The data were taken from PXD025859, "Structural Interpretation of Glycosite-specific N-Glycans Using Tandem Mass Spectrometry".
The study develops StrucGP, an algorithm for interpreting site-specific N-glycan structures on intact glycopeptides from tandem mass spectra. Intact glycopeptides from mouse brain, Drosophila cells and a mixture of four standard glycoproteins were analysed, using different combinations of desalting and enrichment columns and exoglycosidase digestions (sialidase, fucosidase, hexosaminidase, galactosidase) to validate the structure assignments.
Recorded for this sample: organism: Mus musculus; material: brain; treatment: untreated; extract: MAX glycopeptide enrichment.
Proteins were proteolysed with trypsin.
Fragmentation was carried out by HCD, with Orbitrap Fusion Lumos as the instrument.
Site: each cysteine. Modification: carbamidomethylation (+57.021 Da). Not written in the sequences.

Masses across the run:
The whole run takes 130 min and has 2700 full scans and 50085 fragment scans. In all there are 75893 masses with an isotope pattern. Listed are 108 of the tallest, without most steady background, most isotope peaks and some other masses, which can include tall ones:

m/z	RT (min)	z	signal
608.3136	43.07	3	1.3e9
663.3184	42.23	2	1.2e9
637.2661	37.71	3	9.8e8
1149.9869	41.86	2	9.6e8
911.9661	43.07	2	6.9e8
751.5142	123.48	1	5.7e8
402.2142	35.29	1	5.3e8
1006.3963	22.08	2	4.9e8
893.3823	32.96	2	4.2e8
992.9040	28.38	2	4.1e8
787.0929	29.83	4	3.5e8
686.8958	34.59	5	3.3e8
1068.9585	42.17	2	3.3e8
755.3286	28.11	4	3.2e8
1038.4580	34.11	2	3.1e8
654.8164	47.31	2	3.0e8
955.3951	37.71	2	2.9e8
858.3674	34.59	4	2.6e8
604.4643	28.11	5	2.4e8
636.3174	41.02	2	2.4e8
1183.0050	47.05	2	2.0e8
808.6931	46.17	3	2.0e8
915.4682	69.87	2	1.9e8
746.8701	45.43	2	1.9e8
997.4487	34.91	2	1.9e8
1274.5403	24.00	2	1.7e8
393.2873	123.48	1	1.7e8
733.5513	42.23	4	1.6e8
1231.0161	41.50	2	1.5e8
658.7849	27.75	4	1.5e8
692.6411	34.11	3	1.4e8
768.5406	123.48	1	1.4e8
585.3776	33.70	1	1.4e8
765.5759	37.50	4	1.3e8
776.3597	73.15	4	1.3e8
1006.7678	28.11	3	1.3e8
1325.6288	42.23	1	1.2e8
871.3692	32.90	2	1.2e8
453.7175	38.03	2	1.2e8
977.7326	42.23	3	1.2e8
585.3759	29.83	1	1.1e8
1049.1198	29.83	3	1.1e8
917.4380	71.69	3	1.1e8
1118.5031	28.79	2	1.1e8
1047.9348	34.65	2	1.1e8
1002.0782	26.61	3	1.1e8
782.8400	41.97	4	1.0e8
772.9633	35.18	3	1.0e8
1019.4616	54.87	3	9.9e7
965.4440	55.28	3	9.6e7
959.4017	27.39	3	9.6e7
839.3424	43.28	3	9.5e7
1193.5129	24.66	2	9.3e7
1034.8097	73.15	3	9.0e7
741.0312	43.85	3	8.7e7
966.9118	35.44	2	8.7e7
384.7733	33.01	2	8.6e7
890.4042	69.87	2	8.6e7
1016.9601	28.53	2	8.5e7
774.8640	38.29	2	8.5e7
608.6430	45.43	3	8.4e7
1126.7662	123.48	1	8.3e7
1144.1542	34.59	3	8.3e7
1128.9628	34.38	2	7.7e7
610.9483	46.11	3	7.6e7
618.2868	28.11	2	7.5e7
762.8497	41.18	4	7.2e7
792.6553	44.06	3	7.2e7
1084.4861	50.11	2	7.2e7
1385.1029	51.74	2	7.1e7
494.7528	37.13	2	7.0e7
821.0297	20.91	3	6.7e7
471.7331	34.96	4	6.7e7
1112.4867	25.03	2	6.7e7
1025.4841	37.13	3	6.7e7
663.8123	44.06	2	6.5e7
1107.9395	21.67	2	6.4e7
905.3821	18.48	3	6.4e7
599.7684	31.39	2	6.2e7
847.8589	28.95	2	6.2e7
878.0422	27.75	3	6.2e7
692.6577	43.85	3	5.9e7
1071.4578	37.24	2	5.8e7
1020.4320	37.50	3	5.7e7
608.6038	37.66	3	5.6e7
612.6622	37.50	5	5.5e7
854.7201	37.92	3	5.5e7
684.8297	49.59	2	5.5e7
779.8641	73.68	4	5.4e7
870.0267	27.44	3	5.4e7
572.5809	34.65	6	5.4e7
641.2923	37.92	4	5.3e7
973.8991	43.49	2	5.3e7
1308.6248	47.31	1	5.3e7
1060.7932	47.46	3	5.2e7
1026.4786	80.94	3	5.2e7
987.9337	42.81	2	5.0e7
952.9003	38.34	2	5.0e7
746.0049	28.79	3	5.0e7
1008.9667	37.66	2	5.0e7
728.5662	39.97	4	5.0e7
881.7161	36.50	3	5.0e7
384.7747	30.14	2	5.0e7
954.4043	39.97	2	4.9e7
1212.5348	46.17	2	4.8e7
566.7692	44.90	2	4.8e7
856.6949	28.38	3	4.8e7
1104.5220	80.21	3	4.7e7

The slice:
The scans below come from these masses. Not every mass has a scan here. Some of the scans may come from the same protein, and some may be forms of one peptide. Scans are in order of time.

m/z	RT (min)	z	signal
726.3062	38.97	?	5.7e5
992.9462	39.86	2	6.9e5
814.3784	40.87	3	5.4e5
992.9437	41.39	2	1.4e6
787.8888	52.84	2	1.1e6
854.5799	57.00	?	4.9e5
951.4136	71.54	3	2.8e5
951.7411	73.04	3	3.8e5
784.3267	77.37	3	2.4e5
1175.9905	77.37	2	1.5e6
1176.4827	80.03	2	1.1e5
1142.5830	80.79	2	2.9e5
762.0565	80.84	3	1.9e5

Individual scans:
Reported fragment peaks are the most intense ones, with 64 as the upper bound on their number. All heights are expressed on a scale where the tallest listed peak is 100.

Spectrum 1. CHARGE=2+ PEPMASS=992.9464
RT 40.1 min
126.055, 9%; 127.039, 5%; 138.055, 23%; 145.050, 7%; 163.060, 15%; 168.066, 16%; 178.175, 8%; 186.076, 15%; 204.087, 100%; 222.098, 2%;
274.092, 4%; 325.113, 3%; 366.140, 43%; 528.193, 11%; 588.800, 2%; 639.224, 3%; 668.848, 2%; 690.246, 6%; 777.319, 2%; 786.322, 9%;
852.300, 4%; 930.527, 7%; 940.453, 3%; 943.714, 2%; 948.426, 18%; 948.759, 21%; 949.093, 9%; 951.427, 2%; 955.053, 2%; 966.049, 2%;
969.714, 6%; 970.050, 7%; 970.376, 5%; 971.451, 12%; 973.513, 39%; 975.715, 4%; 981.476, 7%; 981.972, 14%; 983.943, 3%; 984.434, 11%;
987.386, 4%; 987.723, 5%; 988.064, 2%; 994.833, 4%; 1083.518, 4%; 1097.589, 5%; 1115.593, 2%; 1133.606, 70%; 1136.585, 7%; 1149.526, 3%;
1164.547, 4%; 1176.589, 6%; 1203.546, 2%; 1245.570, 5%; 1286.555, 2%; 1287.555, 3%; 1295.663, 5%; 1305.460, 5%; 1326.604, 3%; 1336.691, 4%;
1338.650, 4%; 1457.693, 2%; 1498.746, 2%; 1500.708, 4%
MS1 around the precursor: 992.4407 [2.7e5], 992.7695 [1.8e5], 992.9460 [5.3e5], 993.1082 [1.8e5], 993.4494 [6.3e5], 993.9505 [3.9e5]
Fragment annotation: 983.943 [precursor-H2O 2+] | 984.434 [precursor-NH3 2+]
Match: EDTDDRNKM[Oxidation]SVVTESSR [0.25]; or N[Deamidated]EAIQAAHDSVAQEGQCR [0.15]; or NEAIQ[Deamidated]AAHDSVAQEGQCR [0.05]

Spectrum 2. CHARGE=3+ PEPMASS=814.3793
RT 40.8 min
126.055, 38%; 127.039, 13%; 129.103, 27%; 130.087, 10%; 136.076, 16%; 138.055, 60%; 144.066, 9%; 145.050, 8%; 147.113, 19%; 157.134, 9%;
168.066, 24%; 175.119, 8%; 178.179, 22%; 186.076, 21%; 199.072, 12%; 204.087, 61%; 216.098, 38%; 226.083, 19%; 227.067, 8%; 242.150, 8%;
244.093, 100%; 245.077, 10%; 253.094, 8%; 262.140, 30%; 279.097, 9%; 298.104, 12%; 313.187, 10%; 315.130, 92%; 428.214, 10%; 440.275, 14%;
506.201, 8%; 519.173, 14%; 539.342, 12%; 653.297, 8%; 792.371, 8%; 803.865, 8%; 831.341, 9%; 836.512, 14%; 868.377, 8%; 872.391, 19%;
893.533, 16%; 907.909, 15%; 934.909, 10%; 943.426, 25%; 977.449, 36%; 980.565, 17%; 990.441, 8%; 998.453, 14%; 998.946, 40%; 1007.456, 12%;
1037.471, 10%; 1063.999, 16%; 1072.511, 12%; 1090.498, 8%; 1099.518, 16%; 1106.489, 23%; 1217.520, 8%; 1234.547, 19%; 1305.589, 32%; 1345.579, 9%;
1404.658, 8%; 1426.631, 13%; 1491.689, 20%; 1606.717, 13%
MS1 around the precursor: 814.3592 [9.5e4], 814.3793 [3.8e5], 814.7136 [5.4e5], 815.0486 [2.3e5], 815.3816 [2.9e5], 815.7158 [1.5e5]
Fragment annotation: 147.113 [y1 +K] | 262.140 [y2 +D] | 792.371 [y6] | 977.449 [y8 +GQ] | 1106.489 [y9 +E] | 1234.547 [y10 +Q] | 1305.589 [y11 +A] | 653.297 [y11 2+] | 1404.658 [y12 +V] | 1491.689 [y13 +S] | 1606.717 [y14 +D] | 803.865 [y14 2+] | 872.391 [y15 2+ +H] | 907.909 [y16 2+ +A] | 943.426 [y17 2+ +A] | 1007.456 [y18 2+ +Q] | 1063.999 [y19 2+ +I] | 1099.518 [y20 2+ +A] | 244.093 [b2 +NE] | 315.130 [b3 +A] | 428.214 [b4 +I] | 1037.471 [b10] | 1090.498 [b20 2+] | 129.103 [y1-H2O] | 130.087 [y1-NH3] | 1217.520 [y10-NH3] | 934.909 [y17-NH3 2+] | 998.453 [y18-H2O 2+] | 998.946 [y18-NH3 2+] | 226.083 [b2-H2O] | 227.067 [b2-NH3] | 298.104 [b3-NH3] | 216.098 [a2] | 242.150 [int(IQ)] | 253.094 [int(HD)] | 313.187 [int(AIQ)]
Match: NEAIQAAHDSVAQEGQCRVDDK [0.99]
Source protein: Ubiquitin carboxyl-terminal hydrolase isozyme L1 (Uchl1, Q9R0P9)

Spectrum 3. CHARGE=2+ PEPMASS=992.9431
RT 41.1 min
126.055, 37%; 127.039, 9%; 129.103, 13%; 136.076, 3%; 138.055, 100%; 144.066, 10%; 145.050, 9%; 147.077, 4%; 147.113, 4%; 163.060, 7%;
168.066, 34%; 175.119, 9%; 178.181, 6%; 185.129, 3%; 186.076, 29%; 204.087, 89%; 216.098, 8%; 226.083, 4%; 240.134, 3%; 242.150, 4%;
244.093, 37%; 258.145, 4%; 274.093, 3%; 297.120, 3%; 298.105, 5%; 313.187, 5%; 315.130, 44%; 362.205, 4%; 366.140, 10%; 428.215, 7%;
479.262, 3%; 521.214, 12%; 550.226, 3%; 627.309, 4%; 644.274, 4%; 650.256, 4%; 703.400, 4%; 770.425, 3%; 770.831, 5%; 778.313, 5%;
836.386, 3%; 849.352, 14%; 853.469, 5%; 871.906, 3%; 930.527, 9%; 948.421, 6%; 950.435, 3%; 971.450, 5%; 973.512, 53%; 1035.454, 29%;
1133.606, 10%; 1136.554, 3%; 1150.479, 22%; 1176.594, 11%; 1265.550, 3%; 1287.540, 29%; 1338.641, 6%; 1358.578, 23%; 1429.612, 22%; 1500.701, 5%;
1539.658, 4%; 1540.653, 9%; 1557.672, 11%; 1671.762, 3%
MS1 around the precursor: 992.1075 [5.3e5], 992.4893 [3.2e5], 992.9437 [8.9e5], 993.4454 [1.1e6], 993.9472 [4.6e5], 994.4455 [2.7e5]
Relative to scan 2, this peptide measures about 456.24 Da lighter. Shared peaks include scan 2's b2, b3 and b4. Moved by the same mass: scan 2's y8 to 521.214 (y4 here), y9 to 650.256 (y5 here), y10 to 778.313 (y6 here), y11 to 849.352 (y7 here), y12 to 948.421 (y8 here).
Fragment annotation: 175.119 [y1 +R] | 521.214 [y4 +GQ[Deamidated]C] | 650.256 [y5 +E] | 778.313 [y6 +Q] | 849.352 [y7 +A] | 948.421 [y8 +V] | 1035.454 [y9 +S] | 1150.479 [y10 +D] | 1287.540 [y11 +H] | 644.274 [y11 2+] | 1358.578 [y12 +A] | 1429.612 [y13 +A] | 1557.672 [y14 +Q] | 244.093 [b2 +NE] | 315.130 [b3 +A] | 428.215 [b4 +I] | 627.309 [b6 +QA] | 950.435 [b9 +AHD] | 1539.658 [y14-H2O] | 1540.653 [y14-NH3] | 770.831 [y14-NH3 2+] | 226.083 [b2-H2O] | 297.120 [b3-H2O] | 298.105 [b3-NH3] | 216.098 [a2] | 240.134 [int(SVA-H2O)] | 258.145 [int(SVA)] | 313.187 [int(AIQ)]
Match: NEAIQAAHDSVAQEGQ[Deamidated]CR [0.95]
Source protein: Ubiquitin carboxyl-terminal hydrolase isozyme L1 (Uchl1, Q9R0P9)

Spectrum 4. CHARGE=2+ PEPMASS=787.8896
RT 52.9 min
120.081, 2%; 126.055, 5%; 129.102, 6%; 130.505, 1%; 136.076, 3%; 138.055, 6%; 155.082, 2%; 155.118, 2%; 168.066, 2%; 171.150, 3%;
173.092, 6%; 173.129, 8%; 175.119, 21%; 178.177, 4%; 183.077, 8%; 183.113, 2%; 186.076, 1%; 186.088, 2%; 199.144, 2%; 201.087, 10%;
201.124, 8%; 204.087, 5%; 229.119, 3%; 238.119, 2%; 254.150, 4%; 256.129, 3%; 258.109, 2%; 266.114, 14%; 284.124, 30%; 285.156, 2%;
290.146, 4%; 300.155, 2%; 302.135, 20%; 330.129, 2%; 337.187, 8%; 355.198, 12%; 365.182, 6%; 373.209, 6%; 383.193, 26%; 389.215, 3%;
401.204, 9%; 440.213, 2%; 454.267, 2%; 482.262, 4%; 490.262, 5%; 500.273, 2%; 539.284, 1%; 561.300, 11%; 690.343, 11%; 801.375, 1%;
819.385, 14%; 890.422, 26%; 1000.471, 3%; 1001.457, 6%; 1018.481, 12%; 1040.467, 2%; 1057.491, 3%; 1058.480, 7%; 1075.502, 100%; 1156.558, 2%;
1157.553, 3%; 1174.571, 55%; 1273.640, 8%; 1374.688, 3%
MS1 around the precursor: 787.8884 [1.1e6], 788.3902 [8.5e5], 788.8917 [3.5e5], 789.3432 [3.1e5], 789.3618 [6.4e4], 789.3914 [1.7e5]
Fragment annotation: 175.119 [y1 +R] | 290.146 [y2 +D] | 389.215 [y3 +V] | 490.262 [y4 +T] | 561.300 [y5 +A] | 690.343 [y6 +E] | 819.385 [y7 +E] | 890.422 [y8 +A] | 1018.481 [y9 +Q] | 1075.502 [y10 +G] | 1174.571 [y11 +V] | 1273.640 [y12 +V] | 1374.688 [y13 +T] | 201.087 [b2 +EA] | 302.135 [b3 +T] | 401.204 [b4 +V] | 500.273 [b5 +V] | 801.375 [y7-H2O] | 1000.471 [y9-H2O] | 1001.457 [y9-NH3] | 1057.491 [y10-H2O] | 1058.480 [y10-NH3] | 1156.558 [y11-H2O] | 1157.553 [y11-NH3] | 183.077 [b2-H2O] | 284.124 [b3-H2O] | 383.193 [b4-H2O] | 482.262 [b5-H2O] | 539.284 [b6-H2O] | 173.092 [a2] | 373.209 [a4] | 171.150 [int(VV-CO)] | 173.129 [int(TV-CO)] | 183.113 [int(TV-H2O)] | 186.088 [int(GQ)] | 199.144 [int(VV)] | 201.124 [int(TV)] | 285.156 [int(VGQ)] | 330.129 [int(AEE)]
Match: EATVVGQAEEATVDR [0.99]
Source protein: A-kinase anchor protein 5 (Akap5, D3YVF0)

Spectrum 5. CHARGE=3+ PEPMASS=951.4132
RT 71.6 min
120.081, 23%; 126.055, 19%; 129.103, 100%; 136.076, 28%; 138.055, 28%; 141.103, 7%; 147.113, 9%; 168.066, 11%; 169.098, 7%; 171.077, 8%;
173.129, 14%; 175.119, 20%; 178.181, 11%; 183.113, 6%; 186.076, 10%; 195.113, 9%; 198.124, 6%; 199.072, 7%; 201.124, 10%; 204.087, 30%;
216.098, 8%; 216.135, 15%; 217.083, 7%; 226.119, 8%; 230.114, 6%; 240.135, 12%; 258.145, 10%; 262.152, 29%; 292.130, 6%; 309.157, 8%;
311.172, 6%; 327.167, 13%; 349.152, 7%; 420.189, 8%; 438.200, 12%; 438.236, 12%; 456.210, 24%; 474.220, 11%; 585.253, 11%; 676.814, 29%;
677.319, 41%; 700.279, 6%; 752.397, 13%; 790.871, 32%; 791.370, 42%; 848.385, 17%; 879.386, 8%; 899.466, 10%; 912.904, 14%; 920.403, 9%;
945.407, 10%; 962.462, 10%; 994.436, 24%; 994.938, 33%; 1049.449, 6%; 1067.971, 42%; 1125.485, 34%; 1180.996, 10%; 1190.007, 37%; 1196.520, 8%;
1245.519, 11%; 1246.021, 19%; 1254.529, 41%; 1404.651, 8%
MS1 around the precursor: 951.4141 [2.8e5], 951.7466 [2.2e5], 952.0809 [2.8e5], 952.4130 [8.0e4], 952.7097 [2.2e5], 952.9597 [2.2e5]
Fragment annotation: 175.119 [y1 +R] | 262.152 [y2 +S] | 677.319 [y6] | 791.370 [y7 +N] | 920.403 [y8 +E] | 1049.449 [y9 +E] | 1196.520 [y10 +F] | 676.814 [y11 2+ +R] | 790.871 [y13 2+ +LD] | 848.385 [y14 2+ +D] | 912.904 [y15 2+ +E] | 994.436 [y16 2+ +Y] | 1067.971 [y17 2+ +F] | 1125.485 [y18 2+ +D] | 1190.007 [y19 2+ +E] | 1254.529 [y20 2+ +E] | 879.386 [y21 3+ +K] | 217.083 [b2 +ES] | 474.220 [b4 +KE] | 1180.996 [y19-H2O 2+] | 1245.519 [y20-H2O 2+] | 1246.021 [y20-NH3 2+] | 199.072 [b2-H2O] | 327.167 [b3-H2O] | 456.210 [b4-H2O] | 585.253 [b5-H2O] | 700.279 [b6-H2O] | 945.407 [precursor-H2O 3+] | 198.124 [int(SK-H2O)] | 216.135 [int(SK)] | 230.114 [int(TQ)] | 240.135 [int(KE-H2O)] | 258.145 [int(KE)] | 120.081 [imm F] | 136.076 [imm Y] | 994.938 [y16 2+ isotope]
Match: ESKEEDFYEDLDRFEENGTQESR [0.99]
Source protein: Guanylate cyclase soluble subunit beta-1 (Gucy1b1, O54865)

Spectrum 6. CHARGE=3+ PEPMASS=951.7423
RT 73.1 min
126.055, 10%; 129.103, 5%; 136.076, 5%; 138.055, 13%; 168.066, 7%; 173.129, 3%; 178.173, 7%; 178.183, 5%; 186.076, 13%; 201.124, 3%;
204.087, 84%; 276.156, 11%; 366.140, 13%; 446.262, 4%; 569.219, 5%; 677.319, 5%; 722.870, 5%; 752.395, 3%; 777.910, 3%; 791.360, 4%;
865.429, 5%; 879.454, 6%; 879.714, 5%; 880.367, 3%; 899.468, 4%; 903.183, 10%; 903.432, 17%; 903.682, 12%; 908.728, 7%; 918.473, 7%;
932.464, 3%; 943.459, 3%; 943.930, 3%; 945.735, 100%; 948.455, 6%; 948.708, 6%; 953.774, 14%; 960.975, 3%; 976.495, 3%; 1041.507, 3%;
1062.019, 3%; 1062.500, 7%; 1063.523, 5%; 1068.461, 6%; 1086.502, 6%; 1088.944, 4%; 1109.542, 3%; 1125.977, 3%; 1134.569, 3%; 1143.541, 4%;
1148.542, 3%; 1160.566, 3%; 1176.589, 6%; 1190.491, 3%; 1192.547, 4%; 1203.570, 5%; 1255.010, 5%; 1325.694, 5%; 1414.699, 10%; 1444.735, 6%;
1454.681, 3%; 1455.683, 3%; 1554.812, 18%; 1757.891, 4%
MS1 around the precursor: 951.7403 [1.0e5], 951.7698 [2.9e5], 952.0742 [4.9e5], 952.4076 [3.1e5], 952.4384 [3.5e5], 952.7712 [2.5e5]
Fragment annotation: 677.319 [y6] | 791.360 [y13 2+] | 1068.461 [y17 2+] | 1125.977 [y18 2+ +D] | 1190.491 [y19 2+ +E] | 1255.010 [y20 2+ +E] | 879.714 [y21 3+ +K] | 908.728 [y22 3+ +S] | 1088.944 [b17 2+] | 945.735 [precursor-H2O 3+] | 136.076 [imm Y]
Match: ESKEEDFYEDLDRFEEN[Deamidated]GTQESR [0.40]
Source protein: Guanylate cyclase soluble subunit beta-1 (Gucy1b1, O54865), if the peptide is right

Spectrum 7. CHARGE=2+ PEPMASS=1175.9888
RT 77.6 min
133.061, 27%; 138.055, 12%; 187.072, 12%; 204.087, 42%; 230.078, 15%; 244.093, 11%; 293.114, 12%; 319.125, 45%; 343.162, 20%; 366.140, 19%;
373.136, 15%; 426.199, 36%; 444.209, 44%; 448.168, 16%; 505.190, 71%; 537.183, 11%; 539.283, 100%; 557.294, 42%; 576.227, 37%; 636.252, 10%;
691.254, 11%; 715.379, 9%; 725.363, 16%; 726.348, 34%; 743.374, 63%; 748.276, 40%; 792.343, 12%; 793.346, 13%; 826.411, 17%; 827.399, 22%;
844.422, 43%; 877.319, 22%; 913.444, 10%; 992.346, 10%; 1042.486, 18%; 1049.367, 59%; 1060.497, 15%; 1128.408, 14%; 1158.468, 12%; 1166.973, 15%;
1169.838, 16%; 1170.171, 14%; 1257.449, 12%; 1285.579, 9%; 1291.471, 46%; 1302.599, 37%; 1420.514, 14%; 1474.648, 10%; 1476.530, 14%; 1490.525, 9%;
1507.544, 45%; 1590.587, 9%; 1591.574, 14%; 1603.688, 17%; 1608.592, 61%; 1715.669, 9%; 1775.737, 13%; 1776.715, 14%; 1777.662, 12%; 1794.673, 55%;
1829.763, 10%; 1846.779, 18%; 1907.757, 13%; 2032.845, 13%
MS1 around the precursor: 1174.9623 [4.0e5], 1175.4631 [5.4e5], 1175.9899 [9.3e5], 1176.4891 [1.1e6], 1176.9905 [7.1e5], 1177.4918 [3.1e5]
Fragment annotation: 133.061 [y1 +N] | 319.125 [y3 +GE] | 448.168 [y4 +E] | 505.190 [y5 +G] | 576.227 [y6 +A] | 691.254 [y7 +D] | 748.276 [y8 +G] | 877.319 [y9 +E] | 992.346 [y10 +D] | 1049.367 [y11 +G] | 1291.471 [y13 +NQ] | 1420.514 [y14 +E] | 1507.544 [y15 +S] | 1608.592 [y16 +T] | 1794.673 [y17 +W] | 1907.757 [y18 +L] | 230.078 [b2 +DN] | 343.162 [b3 +L] | 444.209 [b4 +T] | 557.294 [b5 +L] | 743.374 [b6 +W] | 844.422 [b7 +T] | 1060.497 [b9 +SE] | 1302.599 [b11 +NQ] | 1474.648 [b13 +GD] | 1603.688 [b14 +E] | 1775.737 [b16 +GD] | 1846.779 [b17 +A] | 2032.845 [b19 +GE] | 244.093 [y2-H2O] | 1490.525 [y15-NH3] | 1590.587 [y16-H2O] | 1591.574 [y16-NH3] | 426.199 [b4-H2O] | 539.283 [b5-H2O] | 725.363 [b6-H2O] | 726.348 [b6-NH3] | 826.411 [b7-H2O] | 827.399 [b7-NH3] | 913.444 [b8-H2O] | 1042.486 [b9-H2O] | 1285.579 [b11-NH3] | 1829.763 [b17-NH3] | 715.379 [a6] | 1166.973 [precursor-H2O 2+] | 187.072 [int(EG)] | 373.136 [int(EGDA)]
Match: DNLTLWTSENQGDEGDAGEGEN [0.99]
Source protein: 14-3-3 protein beta/alpha (Ywhab, Q9CQV8)

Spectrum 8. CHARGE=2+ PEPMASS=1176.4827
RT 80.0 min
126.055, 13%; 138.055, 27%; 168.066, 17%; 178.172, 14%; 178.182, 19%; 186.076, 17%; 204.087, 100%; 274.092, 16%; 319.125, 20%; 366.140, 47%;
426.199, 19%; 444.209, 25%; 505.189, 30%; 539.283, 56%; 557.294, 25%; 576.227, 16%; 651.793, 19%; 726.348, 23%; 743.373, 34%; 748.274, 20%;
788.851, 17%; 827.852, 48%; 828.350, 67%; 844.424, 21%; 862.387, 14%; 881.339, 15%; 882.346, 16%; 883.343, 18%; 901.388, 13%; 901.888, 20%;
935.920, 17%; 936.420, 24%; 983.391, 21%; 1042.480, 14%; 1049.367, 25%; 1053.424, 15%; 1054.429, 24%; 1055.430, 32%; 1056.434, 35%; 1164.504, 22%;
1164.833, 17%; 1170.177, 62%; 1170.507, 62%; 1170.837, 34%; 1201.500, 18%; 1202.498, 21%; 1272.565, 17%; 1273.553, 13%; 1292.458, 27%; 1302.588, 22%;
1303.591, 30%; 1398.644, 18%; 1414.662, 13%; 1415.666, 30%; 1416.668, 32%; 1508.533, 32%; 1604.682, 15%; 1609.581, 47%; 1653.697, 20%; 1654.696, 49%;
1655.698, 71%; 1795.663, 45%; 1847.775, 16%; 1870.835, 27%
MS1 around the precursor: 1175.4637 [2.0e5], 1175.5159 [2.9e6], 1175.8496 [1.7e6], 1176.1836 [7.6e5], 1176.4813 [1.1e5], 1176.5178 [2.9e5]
Fragment annotation: 319.125 [y3 +GEN] | 505.189 [y5 +GE] | 576.227 [y6 +A] | 748.274 [y8 +GD] | 1049.367 [y11 +GDE] | 1292.458 [y13 +NQ[Deamidated]] | 1508.533 [y15 +SE] | 1609.581 [y16 +T] | 1795.663 [y17 +W] | 444.209 [b4] | 557.294 [b5 +L] | 743.373 [b6 +W] | 844.424 [b7 +T] | 1303.591 [b11] | 1604.682 [b14 +GDE] | 1847.775 [b17 +GDA] | 426.199 [b4-H2O] | 539.283 [b5-H2O] | 726.348 [b6-NH3] | 1042.480 [b9-H2O]
Match: DNLTLWTSENQ[Deamidated]GDEGDAGEGEN [0.45]; or DNLTLWTSEN[Deamidated]QGDEGDAGEGEN [0.45]
The doubt is over which residue is modified.
Source protein: 14-3-3 protein beta/alpha (Ywhab, Q9CQV8)

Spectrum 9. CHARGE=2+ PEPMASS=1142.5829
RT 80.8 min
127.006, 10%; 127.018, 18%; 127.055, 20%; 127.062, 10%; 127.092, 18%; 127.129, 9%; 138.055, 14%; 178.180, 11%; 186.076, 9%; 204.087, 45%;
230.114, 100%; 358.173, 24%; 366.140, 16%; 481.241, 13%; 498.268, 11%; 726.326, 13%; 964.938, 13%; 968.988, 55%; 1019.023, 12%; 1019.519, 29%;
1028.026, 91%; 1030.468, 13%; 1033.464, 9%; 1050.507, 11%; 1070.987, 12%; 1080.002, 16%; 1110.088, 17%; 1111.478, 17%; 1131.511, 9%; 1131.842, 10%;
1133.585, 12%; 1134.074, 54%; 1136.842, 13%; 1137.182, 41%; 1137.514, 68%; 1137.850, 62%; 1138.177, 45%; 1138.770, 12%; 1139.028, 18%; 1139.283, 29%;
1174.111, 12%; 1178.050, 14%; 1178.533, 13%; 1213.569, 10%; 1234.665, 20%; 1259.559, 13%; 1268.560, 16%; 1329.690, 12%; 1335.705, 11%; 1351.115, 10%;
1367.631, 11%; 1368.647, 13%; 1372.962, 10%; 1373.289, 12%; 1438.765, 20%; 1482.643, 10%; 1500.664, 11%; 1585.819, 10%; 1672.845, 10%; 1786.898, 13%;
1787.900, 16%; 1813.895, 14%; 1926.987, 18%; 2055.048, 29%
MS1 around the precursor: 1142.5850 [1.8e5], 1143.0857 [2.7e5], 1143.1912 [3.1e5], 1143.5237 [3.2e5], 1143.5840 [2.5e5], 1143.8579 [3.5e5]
Fragment annotation: 230.114 [y2 +PN] | 358.173 [y3 +Q] | 1234.665 [y12] | 1585.819 [y15 +FGF] | 1672.845 [y16 +S] | 1786.898 [y17 +N] | 498.268 [b6] | 1050.507 [b11] | 1813.895 [b19] | 1926.987 [b20 +L] | 2055.048 [b21 +Q] | 1028.026 [b21 2+] | 481.241 [b6-NH3] | 1019.023 [b21-H2O 2+] | 1019.519 [b21-NH3 2+] | 1133.585 [precursor-H2O 2+] | 1134.074 [precursor-NH3 2+] | 1787.900 [y17 isotope]
Match: GGNVGINSFGFGGSNVHVILQPN [0.90]
Source protein: Fatty acid synthase (Fasn, P19096)

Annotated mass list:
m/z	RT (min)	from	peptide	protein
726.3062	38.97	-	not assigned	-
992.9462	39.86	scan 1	EDTDDRNKM[Oxidation]SVVTESSR (only a guess)	-
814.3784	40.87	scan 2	NEAIQAAHDSVAQEGQCRVDDK	Uchl1
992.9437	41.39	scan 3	NEAIQAAHDSVAQEGQ[Deamidated]CR	Uchl1
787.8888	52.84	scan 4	EATVVGQAEEATVDR	Akap5
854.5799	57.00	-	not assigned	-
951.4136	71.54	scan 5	ESKEEDFYEDLDRFEENGTQESR	Gucy1b1
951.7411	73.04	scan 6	ESKEEDFYEDLDRFEEN[Deamidated]GTQESR (only a guess)	Gucy1b1, if the peptide is right
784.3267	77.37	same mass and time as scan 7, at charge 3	DNLTLWTSENQGDEGDAGEGEN	Ywhab
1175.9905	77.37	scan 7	DNLTLWTSENQGDEGDAGEGEN	Ywhab
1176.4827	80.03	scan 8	DNLTLWTSENQ[Deamidated]GDEGDAGEGEN (site uncertain)	Ywhab
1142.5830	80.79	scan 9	GGNVGINSFGFGGSNVHVILQPN	Fasn
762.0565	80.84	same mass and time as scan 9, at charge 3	GGNVGINSFGFGGSNVHVILQPN	Fasn

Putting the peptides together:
- Scans 2 and 3: 2 peptides of Ubiquitin carboxyl-terminal hydrolase isozyme L1 (Uchl1, Q9R0P9). These scans cover residues 136-157 of its 223 residues.